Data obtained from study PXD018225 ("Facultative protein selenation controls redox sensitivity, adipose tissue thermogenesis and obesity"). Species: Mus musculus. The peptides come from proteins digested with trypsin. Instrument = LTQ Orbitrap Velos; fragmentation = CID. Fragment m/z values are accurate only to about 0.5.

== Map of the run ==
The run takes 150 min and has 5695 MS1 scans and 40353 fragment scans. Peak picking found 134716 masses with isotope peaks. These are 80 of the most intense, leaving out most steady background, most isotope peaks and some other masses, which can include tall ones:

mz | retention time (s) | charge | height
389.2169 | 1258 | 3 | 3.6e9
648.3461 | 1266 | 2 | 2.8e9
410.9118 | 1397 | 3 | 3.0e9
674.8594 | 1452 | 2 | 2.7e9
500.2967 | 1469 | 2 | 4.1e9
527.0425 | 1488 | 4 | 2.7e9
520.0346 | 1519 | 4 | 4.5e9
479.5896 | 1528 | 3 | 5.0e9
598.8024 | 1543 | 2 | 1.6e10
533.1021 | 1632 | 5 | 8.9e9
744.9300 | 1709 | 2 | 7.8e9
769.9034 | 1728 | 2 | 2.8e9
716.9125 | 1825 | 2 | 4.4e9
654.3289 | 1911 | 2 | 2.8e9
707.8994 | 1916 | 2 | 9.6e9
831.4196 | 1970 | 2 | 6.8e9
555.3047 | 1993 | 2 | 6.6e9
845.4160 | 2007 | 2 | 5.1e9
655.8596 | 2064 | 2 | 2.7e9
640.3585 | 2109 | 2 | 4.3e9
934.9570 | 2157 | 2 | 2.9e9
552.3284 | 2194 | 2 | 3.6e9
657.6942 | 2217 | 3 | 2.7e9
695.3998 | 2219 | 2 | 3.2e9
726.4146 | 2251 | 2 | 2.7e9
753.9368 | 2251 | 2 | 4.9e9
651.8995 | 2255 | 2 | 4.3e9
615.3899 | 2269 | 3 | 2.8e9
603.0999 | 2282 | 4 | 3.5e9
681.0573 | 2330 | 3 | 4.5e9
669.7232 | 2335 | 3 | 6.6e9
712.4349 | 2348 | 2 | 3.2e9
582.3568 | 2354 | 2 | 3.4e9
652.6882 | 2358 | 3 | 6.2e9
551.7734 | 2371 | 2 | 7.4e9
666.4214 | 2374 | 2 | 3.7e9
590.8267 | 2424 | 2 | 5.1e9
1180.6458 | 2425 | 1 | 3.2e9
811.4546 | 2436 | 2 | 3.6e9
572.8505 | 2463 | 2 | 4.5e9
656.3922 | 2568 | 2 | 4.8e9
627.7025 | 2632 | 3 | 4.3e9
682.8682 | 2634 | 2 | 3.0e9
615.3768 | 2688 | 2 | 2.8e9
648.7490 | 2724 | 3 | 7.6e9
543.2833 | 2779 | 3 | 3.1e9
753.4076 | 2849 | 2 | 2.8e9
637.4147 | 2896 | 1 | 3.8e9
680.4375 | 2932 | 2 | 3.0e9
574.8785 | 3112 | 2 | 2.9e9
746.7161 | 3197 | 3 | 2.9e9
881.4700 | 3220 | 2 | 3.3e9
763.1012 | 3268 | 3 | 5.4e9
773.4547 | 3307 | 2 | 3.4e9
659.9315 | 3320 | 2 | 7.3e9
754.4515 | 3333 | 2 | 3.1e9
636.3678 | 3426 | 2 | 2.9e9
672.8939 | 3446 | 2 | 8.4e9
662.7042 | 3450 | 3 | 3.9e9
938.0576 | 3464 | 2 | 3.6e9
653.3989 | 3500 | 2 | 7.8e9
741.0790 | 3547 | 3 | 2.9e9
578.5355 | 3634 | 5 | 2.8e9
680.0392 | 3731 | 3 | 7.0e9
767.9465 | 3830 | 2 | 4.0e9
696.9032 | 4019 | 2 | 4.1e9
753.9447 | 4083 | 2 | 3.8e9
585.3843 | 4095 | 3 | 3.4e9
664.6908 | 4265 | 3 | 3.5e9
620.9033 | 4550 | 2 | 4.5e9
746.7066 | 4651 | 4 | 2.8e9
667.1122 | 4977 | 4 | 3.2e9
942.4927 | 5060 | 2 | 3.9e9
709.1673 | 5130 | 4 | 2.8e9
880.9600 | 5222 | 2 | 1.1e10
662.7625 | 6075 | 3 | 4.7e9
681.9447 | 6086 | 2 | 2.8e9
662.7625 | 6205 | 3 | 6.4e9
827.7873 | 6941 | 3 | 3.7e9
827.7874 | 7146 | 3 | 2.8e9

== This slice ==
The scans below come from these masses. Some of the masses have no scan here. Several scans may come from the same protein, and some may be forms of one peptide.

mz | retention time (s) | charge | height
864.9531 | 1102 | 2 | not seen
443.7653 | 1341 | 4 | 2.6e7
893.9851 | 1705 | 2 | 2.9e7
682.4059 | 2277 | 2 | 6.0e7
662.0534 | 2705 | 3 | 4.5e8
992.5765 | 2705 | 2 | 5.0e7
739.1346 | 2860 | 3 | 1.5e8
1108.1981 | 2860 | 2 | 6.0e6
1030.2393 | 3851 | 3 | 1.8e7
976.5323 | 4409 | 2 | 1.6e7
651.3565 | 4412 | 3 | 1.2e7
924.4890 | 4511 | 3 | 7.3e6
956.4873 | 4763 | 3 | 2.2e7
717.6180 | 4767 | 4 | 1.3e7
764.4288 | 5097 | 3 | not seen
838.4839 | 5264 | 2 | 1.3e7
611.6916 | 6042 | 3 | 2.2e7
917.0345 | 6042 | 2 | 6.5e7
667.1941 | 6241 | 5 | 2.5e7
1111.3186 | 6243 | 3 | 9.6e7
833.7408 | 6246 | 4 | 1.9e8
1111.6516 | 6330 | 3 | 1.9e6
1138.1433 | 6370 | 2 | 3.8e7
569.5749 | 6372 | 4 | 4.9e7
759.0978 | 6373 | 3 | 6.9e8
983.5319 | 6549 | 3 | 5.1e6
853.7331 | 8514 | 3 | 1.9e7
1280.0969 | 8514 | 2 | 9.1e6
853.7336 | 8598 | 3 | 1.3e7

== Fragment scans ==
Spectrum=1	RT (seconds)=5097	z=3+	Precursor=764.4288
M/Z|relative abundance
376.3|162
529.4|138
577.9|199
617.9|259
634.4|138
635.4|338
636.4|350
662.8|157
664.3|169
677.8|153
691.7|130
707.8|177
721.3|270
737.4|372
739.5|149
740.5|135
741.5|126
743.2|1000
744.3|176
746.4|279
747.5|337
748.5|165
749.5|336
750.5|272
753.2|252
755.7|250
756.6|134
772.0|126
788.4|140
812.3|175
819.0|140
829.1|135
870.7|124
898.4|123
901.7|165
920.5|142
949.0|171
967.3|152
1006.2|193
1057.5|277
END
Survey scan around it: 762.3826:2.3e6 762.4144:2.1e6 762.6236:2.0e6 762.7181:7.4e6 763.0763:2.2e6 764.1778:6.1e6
Possible peptides:
1. [TMT6plex]-FDLSNNHPLGM[Oxidation]AIFLK[TMT6plex] 0.99
Source protein: Fatty acid synthase (Fasn, P19096)
Peak annotations: {"376.3": "y1", "529.4": "b7^2+", "577.9": "b8^2+", "617.9": "y9^2+", "634.4": "b9^2+", "636.4": "y3", "662.8": "b10^2+", "664.3": "a4", "743.2": "y11^2+", "749.5": "y4", "772.0": "b12^2+", "788.4": "b5-H2O", "920.5": "b6", "1057.5": "b7"}

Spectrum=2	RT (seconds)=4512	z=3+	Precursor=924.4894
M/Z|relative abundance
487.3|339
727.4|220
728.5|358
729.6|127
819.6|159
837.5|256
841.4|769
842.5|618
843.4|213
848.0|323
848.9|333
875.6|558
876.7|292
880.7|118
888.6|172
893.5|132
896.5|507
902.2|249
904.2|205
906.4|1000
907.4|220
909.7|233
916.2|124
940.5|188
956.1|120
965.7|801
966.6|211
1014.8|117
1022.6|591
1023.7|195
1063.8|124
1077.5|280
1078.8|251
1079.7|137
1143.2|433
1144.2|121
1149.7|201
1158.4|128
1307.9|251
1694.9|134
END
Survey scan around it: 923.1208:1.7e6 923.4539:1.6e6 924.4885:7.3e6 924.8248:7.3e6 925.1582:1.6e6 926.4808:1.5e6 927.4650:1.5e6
Possible peptides:
1. [TMT6plex]-GGNVGIN[Deamidated]SFGFGGSNVHVILQPNTR 0.85
Source protein: Fatty acid synthase (Fasn, P19096)
Peak annotations: {"487.3": "y4", "727.4": "b6", "728.5": "y6", "729.6": "y6 M+1", "841.4": "y7", "848.0": "b16^2+", "848.9": "y16^2+", "940.5": "y8", "965.7": "y18^2+", "1022.6": "b19^2+", "1077.5": "y9", "1143.2": "b21^2+", "1694.9": "b16"}

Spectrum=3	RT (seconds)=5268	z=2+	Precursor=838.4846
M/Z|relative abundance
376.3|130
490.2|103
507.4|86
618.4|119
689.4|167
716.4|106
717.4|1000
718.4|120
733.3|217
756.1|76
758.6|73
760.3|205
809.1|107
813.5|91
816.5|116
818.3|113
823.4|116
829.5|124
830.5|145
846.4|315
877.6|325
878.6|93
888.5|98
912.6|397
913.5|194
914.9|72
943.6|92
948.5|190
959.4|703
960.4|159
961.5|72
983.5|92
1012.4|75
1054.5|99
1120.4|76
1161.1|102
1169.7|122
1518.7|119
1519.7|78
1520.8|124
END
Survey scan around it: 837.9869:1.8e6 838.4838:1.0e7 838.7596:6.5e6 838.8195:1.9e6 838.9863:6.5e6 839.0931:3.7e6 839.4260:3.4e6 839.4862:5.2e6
Possible peptides:
1. [TMT6plex]-SSC[Nethylmaleimide]TIIPLMK[TMT6plex] 0.99
Source protein: Fatty acid synthase (Fasn, P19096)
Peak annotations: {"376.3": "y1 or a2", "490.2": "y2-NH3", "507.4": "y2", "717.4": "y4", "718.4": "y4 M+1", "733.3": "b4", "813.5": "y5-NH3", "829.5": "prec-H2O^2+", "830.5": "y5", "846.4": "b5", "943.6": "y6", "959.4": "b6", "960.4": "b6 M+1", "1169.7": "b8"}

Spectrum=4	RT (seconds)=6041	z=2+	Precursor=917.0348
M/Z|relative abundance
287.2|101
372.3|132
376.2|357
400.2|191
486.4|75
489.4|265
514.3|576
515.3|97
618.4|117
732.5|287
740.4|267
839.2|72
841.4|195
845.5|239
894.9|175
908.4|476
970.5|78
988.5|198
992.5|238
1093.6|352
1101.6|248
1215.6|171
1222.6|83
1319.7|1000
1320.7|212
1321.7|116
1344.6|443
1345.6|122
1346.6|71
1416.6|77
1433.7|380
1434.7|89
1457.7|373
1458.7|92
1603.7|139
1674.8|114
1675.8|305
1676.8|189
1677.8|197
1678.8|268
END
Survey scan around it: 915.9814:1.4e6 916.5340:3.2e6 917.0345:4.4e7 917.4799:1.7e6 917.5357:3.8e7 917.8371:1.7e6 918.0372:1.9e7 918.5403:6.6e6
Possible peptides:
1. [TMT6plex]-GINPETFLNEIK[TMT6plex] 0.99
Source protein: Integrin alpha-11 (Itga11, P61622)
Peak annotations: {"287.2": "b1", "372.3": "a2", "376.2": "y1", "400.2": "b2", "486.4": "a3", "489.4": "y2", "514.3": "b3", "515.3": "b3 M+1", "618.4": "y3", "732.5": "y4", "740.4": "b5", "841.4": "b6", "845.5": "y5", "908.4": "prec-H2O^2+", "970.5": "b7-H2O", "988.5": "b7", "992.5": "y6", "1093.6": "y7", "1101.6": "b8", "1215.6": "b9", "1222.6": "y8", "1319.7": "y9", "1320.7": "y9 M+1", "1344.6": "b10", "1345.6": "b10 M+1", "1416.6": "y10-NH3", "1433.7": "y10", "1434.7": "y10 M+1", "1457.7": "b11", "1458.7": "b11 M+1"}

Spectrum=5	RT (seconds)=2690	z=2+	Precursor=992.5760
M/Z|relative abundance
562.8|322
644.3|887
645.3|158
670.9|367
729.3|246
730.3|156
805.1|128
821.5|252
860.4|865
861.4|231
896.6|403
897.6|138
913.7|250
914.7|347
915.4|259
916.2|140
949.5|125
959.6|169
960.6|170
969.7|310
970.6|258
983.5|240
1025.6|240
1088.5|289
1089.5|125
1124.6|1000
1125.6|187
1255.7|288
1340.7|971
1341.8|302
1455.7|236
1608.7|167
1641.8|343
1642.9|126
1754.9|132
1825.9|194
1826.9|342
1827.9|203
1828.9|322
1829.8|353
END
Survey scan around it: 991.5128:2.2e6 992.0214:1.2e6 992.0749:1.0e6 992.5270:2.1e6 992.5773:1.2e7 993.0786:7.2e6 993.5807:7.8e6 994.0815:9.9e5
Possible peptides:
1. [TMT6plex]-LWDTDVEYK[TMT6plex]K[TMT6plex] 0.99
Source protein: Transducin beta-like protein 2 (Tbl2, Q9R099)
Peak annotations: {"562.8": "y5^2+", "644.3": "b3", "645.3": "b3 M+1", "670.9": "y7^2+", "805.1": "b9^2+", "821.5": "y9^2+", "860.4": "b5", "861.4": "b5 M+1", "896.6": "y3", "897.6": "y3 M+1", "959.6": "b6", "983.5": "prec-H2O^2+", "1025.6": "y4", "1088.5": "b7", "1089.5": "b7 M+1", "1124.6": "y5", "1125.6": "y5 M+1", "1340.7": "y7", "1341.8": "y7 M+1", "1455.7": "y8", "1608.7": "b9", "1641.8": "y9", "1642.9": "y9 M+1"}

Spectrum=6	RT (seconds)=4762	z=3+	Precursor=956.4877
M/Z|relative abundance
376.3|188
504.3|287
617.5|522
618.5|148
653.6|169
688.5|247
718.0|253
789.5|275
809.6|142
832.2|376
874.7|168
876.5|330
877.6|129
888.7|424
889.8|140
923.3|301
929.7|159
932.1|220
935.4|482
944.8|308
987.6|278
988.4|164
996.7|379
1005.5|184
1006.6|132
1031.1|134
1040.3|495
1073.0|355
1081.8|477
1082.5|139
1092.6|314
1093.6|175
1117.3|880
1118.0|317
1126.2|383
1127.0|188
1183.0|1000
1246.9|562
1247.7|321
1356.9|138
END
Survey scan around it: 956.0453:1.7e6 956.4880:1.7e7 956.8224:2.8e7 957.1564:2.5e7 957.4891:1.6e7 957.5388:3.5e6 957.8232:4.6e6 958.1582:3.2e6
Possible peptides:
1. [TMT6plex]-FVFTPHM[Oxidation]EAEC[Nethylmaleimide]LSESTALQK[TMT6plex] 0.99
Source protein: Fatty acid synthase (Fasn, P19096)
Peak annotations: {"376.3": "y1", "504.3": "y2", "617.5": "y3", "618.5": "y3 M+1", "653.6": "b9^2+", "688.5": "y4", "718.0": "b10^2+", "789.5": "y5", "832.2": "b11^2+", "876.5": "y6", "877.6": "y6 M+1", "888.7": "b12^2+", "932.1": "b13^2+", "987.6": "b14-H2O^2+ or y7-H2O", "996.7": "b14^2+", "1005.5": "y7", "1006.6": "y7 M+1", "1031.1": "b15-H2O^2+", "1040.3": "b15^2+", "1092.6": "y8", "1093.6": "y8 M+1", "1117.3": "b17-H2O^2+", "1126.2": "b17^2+", "1183.0": "b18^2+", "1246.9": "b19^2+"}

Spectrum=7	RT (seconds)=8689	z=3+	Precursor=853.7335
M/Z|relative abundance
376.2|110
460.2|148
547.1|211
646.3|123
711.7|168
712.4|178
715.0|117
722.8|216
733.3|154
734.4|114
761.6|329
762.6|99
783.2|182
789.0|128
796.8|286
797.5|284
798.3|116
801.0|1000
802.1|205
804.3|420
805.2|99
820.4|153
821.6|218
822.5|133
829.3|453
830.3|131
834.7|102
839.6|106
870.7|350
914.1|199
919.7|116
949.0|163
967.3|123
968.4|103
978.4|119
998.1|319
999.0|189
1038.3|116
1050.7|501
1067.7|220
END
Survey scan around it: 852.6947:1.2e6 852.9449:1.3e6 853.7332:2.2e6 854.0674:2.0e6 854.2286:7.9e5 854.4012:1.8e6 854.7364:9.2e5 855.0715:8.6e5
Possible peptides:
1. [TMT6plex]-EAC[Nethylmaleimide]PELDYFVAFSSVSC[Nethylmaleimide]GR 0.90
Source protein: Fatty acid synthase (Fasn, P19096)
Peak annotations: {"460.2": "y3", "547.1": "y4", "646.3": "y5", "733.3": "y6", "761.6": "b10^2+", "796.8": "b11^2+", "820.4": "y7", "870.7": "b12^2+", "914.1": "b13^2+", "967.3": "y8", "998.1": "b15-H2O^2+", "1038.3": "y9", "1050.7": "b16^2+"}

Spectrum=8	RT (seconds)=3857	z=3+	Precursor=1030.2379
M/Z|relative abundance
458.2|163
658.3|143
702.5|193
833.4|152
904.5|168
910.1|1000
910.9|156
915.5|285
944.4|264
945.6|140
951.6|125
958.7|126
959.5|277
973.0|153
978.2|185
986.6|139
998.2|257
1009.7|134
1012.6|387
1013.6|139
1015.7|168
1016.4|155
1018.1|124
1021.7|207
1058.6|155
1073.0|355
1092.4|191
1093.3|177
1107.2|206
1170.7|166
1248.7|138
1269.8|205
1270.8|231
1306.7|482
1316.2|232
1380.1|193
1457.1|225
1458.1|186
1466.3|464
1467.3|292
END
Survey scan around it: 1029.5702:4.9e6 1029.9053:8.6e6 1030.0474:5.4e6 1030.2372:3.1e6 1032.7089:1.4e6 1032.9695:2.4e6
Possible peptides:
1. [TMT6plex]-VEMLMAPSK[TMT6plex]EQ[Deamidated]DVLLSHQDTK[TMT6plex] isolated at M+1 0.50
2. [TMT6plex]-VEMLMAPSK[TMT6plex]EQDVLLSHQDTK[TMT6plex] isolated at M+2 0.35
Source protein: Kinectin (Ktn1, Q61595)
Peak annotations (top candidate): {"458.2": "b2", "702.5": "b4", "833.4": "b5", "904.5": "b6", "910.1": "b12^2+", "944.4": "y6", "945.6": "y6 M+1", "959.5": "b13^2+", "1016.4": "b14^2+", "1073.0": "b15^2+", "1107.2": "b16-H2O^2+", "1170.7": "y8", "1248.7": "b18^2+", "1269.8": "y9", "1380.1": "y20^2+"}

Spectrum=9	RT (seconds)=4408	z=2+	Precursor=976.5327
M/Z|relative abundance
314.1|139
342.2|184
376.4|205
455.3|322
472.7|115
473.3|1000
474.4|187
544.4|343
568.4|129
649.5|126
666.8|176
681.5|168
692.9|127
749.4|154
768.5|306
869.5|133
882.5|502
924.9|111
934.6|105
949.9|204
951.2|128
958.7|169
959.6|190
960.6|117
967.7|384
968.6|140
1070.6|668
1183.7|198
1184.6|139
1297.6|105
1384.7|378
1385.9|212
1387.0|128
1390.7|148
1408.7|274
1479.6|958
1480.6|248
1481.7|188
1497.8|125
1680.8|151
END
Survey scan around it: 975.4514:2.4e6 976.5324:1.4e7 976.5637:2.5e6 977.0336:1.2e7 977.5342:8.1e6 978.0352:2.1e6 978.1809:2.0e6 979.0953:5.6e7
Possible peptides:
1. C[Nethylmaleimide]ILLSNLSNTSHAPK[TMT6plex] 0.99
Source protein: Fatty acid synthase (Fasn, P19096)
Peak annotations: {"314.1": "a2", "342.2": "b2", "376.4": "y1", "455.3": "b3", "473.3": "y2", "474.4": "y2 M+1", "544.4": "y3", "568.4": "b4", "649.5": "y10^2+", "681.5": "y4", "692.9": "y11^2+", "749.4": "y12^2+", "768.5": "y5", "869.5": "y6", "882.5": "b7", "967.7": "prec-H2O^2+", "1070.6": "y8", "1183.7": "y9", "1184.6": "b10", "1297.6": "y10", "1384.7": "y11", "1385.9": "y11 M+1", "1390.7": "b12-H2O", "1408.7": "b12", "1479.6": "b13", "1480.6": "b13 M+1", "1497.8": "y12"}

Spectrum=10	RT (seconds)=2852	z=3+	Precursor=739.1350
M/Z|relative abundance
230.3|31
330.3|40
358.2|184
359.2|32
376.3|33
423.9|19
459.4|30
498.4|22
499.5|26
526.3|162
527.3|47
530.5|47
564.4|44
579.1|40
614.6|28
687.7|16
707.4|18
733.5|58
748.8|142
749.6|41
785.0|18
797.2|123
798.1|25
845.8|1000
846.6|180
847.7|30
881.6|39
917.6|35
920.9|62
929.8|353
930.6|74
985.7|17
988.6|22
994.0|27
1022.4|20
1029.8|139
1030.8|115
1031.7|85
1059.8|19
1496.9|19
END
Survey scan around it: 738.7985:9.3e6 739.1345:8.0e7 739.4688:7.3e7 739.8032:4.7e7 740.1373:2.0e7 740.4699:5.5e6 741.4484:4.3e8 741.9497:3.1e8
Possible peptides:
1. [TMT6plex]-QPAPPPPLEAAALK[TMT6plex]K[TMT6plex] 0.99
Source protein: Kinectin (Ktn1, Q61595)
Peak annotations: {"330.3": "a1", "358.2": "b1", "376.3": "y1", "459.4": "y4^2+", "498.4": "a3", "499.5": "y10^3+", "526.3": "b3", "527.3": "b3 M+1", "530.5": "y6^2+", "579.1": "b9^2+", "733.5": "y2", "748.8": "y10^2+", "797.2": "y11^2+", "845.8": "y12^2+", "846.6": "y3", "847.7": "y3 M+1", "917.6": "y4", "929.8": "y14^2+", "988.6": "y5", "1059.8": "y6"}

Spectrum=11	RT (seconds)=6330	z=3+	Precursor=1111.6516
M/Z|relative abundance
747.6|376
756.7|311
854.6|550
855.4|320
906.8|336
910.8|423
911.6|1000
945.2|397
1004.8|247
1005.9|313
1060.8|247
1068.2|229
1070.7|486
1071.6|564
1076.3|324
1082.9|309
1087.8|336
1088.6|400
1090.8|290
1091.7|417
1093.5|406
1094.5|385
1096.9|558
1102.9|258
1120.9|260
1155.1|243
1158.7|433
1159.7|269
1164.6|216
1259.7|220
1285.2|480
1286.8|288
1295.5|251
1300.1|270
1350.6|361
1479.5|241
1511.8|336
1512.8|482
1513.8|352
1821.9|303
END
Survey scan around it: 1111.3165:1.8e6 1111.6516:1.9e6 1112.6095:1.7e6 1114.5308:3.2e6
Possible peptides:
1. [TMT6plex]-VLVQVREEEPEAVLPGAQPTLISAISK[TMT6plex] isolated at M+1 0.35
Source protein: Fatty acid synthase (Fasn, P19096), if the peptide is right
Peak annotations: {"756.7": "y13^2+", "854.6": "b13^2+", "910.8": "b14^2+", "1087.8": "b18^2+", "1158.7": "y9", "1159.7": "y9 M+1", "1164.6": "b8-H2O", "1286.8": "y10", "1300.1": "b22^2+", "1511.8": "y13"}

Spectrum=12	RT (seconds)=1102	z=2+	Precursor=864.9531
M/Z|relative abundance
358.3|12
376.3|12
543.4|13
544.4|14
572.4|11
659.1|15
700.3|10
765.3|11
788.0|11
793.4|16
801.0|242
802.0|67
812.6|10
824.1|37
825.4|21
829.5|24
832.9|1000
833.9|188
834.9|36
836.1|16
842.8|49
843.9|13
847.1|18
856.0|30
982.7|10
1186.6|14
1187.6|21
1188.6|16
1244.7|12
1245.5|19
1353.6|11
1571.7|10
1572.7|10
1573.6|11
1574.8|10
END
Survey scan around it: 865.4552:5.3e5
Possible peptides:
1. [TMT6plex]-QLTQEM[Oxidation]M[Oxidation]TEK[TMT6plex] 0.90
Source protein: a variant or close relative of Kinectin (Ktn1, Q61595)
Peak annotations: {"376.3": "y1", "829.5": "b5", "856.0": "prec-H2O^2+"}

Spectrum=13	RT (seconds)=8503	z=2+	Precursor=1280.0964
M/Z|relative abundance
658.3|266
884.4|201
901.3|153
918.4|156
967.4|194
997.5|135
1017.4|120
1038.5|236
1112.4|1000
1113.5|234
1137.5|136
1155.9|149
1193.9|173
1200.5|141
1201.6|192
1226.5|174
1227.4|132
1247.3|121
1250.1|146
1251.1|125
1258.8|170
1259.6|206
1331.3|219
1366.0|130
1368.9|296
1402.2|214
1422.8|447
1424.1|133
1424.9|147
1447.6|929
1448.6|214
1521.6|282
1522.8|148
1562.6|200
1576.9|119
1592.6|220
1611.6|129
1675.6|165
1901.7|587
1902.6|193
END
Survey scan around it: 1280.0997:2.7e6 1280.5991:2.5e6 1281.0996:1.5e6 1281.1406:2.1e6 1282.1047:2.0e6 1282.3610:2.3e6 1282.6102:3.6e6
Possible peptides:
1. [TMT6plex]-EAC[Nethylmaleimide]PELDYFVAFSSVSC[Nethylmaleimide]GR 0.90
Source protein: Fatty acid synthase (Fasn, P19096)
Peak annotations: {"658.3": "b3", "884.4": "b5", "967.4": "y8", "997.5": "b6", "1038.5": "y9", "1112.4": "b7", "1113.5": "b7 M+1", "1137.5": "y10", "1422.8": "b9", "1447.6": "y12", "1448.6": "y12 M+1", "1521.6": "b10", "1562.6": "y13", "1592.6": "b11", "1675.6": "y14", "1901.7": "y16", "1902.6": "y16 M+1"}

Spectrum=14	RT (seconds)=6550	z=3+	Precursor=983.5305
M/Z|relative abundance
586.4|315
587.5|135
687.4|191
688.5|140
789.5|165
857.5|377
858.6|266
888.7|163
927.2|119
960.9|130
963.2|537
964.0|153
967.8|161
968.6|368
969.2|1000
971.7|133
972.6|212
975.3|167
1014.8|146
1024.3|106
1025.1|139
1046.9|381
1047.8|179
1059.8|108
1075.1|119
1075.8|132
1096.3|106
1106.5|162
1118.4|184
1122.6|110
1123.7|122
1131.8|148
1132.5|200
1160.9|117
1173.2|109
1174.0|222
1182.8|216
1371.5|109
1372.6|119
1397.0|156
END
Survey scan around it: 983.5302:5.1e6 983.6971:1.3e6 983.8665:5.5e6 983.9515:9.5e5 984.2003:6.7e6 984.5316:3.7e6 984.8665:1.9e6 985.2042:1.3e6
Possible peptides: unassigned

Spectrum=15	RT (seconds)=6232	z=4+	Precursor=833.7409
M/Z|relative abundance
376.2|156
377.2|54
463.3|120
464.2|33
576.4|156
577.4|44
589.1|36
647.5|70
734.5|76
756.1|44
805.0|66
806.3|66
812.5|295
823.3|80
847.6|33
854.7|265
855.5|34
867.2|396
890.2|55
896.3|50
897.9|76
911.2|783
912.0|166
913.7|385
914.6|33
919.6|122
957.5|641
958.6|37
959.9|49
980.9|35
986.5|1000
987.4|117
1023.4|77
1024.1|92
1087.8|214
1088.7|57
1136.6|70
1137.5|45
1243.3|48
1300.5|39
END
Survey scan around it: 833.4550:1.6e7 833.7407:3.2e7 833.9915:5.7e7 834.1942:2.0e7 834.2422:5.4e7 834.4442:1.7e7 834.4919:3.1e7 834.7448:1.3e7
Possible peptides:
1. [TMT6plex]-VLVQVREEEPEAVLPGAQPTLISAISK[TMT6plex] 0.99
Source protein: Fatty acid synthase (Fasn, P19096)
Peak annotations: {"376.2": "y1", "377.2": "y1 M+1", "463.3": "y2", "464.2": "y2 M+1", "576.4": "y3", "577.4": "y3 M+1", "647.5": "y4", "734.5": "y5", "847.6": "y6", "854.7": "b13^2+", "911.2": "b14^2+", "1024.1": "b17^2+", "1087.8": "b18^2+", "1136.6": "b19^2+", "1243.3": "b21^2+"}

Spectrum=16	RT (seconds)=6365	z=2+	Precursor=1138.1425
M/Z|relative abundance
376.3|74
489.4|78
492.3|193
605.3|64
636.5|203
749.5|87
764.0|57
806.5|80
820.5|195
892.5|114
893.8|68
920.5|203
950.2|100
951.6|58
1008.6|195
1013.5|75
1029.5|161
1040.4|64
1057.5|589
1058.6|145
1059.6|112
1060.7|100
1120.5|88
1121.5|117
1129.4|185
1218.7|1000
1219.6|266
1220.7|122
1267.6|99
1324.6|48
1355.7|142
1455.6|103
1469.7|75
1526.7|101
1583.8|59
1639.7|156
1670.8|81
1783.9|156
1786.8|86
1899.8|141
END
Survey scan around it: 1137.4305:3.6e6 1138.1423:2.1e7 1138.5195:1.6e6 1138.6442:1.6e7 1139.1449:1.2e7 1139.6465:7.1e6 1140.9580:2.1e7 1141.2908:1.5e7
Compared with scan 1, this peptide measures about 15.99 Da lighter. Shared peaks include that scan's b6, b7, y1, y3 and y4. Moved by the same mass, divided by the ion's charge: scan 1's b12^2+ to 764.0.
Possible peptides:
1. [TMT6plex]-FDLSNNHPLGMAIFLK[TMT6plex] 0.99
Source protein: Fatty acid synthase (Fasn, P19096)
Peak annotations: {"376.3": "y1", "489.4": "y2", "492.3": "b2", "605.3": "b3", "636.5": "y3", "749.5": "y4", "764.0": "b12^2+", "806.5": "b5", "820.5": "y5", "892.5": "y14^2+ or a6", "893.8": "b14^2+", "920.5": "b6", "950.2": "y15^2+", "951.6": "y6", "1008.6": "y7", "1029.5": "a7", "1040.4": "b7-NH3", "1057.5": "b7", "1058.6": "b7 M+1", "1121.5": "y8", "1218.7": "y9", "1219.6": "y9 M+1", "1267.6": "b9", "1324.6": "b10", "1355.7": "y10", "1455.6": "b11", "1469.7": "y11", "1526.7": "b12", "1583.8": "y12", "1639.7": "b13", "1670.8": "y13", "1783.9": "y14", "1786.8": "b14"}

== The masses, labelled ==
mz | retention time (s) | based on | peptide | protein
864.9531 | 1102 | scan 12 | [TMT6plex]-QLTQEM[Oxidation]M[Oxidation]TEK[TMT6plex] | a variant or close relative of Ktn1
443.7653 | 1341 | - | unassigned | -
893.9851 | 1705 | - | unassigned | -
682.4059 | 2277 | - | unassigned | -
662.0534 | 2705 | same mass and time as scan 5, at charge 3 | [TMT6plex]-LWDTDVEYK[TMT6plex]K[TMT6plex] | Tbl2
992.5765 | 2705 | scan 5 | [TMT6plex]-LWDTDVEYK[TMT6plex]K[TMT6plex] | Tbl2
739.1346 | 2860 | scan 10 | [TMT6plex]-QPAPPPPLEAAALK[TMT6plex]K[TMT6plex] | Ktn1
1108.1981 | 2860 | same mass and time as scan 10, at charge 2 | [TMT6plex]-QPAPPPPLEAAALK[TMT6plex]K[TMT6plex] | Ktn1
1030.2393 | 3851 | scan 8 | [TMT6plex]-VEMLMAPSK[TMT6plex]EQ[Deamidated]DVLLSHQDTK[TMT6plex] isolated at M+1 (uncertain) | Ktn1
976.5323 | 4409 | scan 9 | C[Nethylmaleimide]ILLSNLSNTSHAPK[TMT6plex] | Fasn
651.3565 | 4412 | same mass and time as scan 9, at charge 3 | C[Nethylmaleimide]ILLSNLSNTSHAPK[TMT6plex] | Fasn
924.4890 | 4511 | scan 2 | [TMT6plex]-GGNVGIN[Deamidated]SFGFGGSNVHVILQPNTR | Fasn
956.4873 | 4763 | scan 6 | [TMT6plex]-FVFTPHM[Oxidation]EAEC[Nethylmaleimide]LSESTALQK[TMT6plex] | Fasn
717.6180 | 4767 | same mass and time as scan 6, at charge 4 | [TMT6plex]-FVFTPHM[Oxidation]EAEC[Nethylmaleimide]LSESTALQK[TMT6plex] | Fasn
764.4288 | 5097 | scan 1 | [TMT6plex]-FDLSNNHPLGM[Oxidation]AIFLK[TMT6plex] | Fasn
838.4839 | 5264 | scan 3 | [TMT6plex]-SSC[Nethylmaleimide]TIIPLMK[TMT6plex] | Fasn
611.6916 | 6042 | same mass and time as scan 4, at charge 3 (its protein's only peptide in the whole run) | [TMT6plex]-GINPETFLNEIK[TMT6plex] | Itga11 (rests on one peptide)
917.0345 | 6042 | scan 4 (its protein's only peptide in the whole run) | [TMT6plex]-GINPETFLNEIK[TMT6plex] | Itga11 (rests on one peptide)
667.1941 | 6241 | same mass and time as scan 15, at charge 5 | [TMT6plex]-VLVQVREEEPEAVLPGAQPTLISAISK[TMT6plex] | Fasn
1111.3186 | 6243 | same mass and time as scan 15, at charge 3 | [TMT6plex]-VLVQVREEEPEAVLPGAQPTLISAISK[TMT6plex] | Fasn
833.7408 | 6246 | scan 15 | [TMT6plex]-VLVQVREEEPEAVLPGAQPTLISAISK[TMT6plex] | Fasn
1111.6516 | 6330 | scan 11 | [TMT6plex]-VLVQVREEEPEAVLPGAQPTLISAISK[TMT6plex] isolated at M+1 (only a guess) | Fasn, if the peptide is right
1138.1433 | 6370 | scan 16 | [TMT6plex]-FDLSNNHPLGMAIFLK[TMT6plex] | Fasn
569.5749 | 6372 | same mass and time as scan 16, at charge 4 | [TMT6plex]-FDLSNNHPLGMAIFLK[TMT6plex] | Fasn
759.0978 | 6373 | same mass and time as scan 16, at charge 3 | [TMT6plex]-FDLSNNHPLGMAIFLK[TMT6plex] | Fasn
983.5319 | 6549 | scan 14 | unassigned | -
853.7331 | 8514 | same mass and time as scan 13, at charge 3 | [TMT6plex]-EAC[Nethylmaleimide]PELDYFVAFSSVSC[Nethylmaleimide]GR | Fasn
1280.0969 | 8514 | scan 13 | [TMT6plex]-EAC[Nethylmaleimide]PELDYFVAFSSVSC[Nethylmaleimide]GR | Fasn
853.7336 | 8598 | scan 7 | [TMT6plex]-EAC[Nethylmaleimide]PELDYFVAFSSVSC[Nethylmaleimide]GR | Fasn

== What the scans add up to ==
- Scans 1, 2, 3, 6, 7, 9, 13, 15 and 16: 7 peptides of Fatty acid synthase (Fasn, P19096). These scans cover residues 385-409, 777-786, 1118-1137, 1464-1478, 1765-1780, 1845-1871 and 2001-2019 of its 2504 residues. Scan 11 may belong here too.
- Scans 8, 10 and 12: 3 peptides of Kinectin (Ktn1, Q61595) or of its close relatives.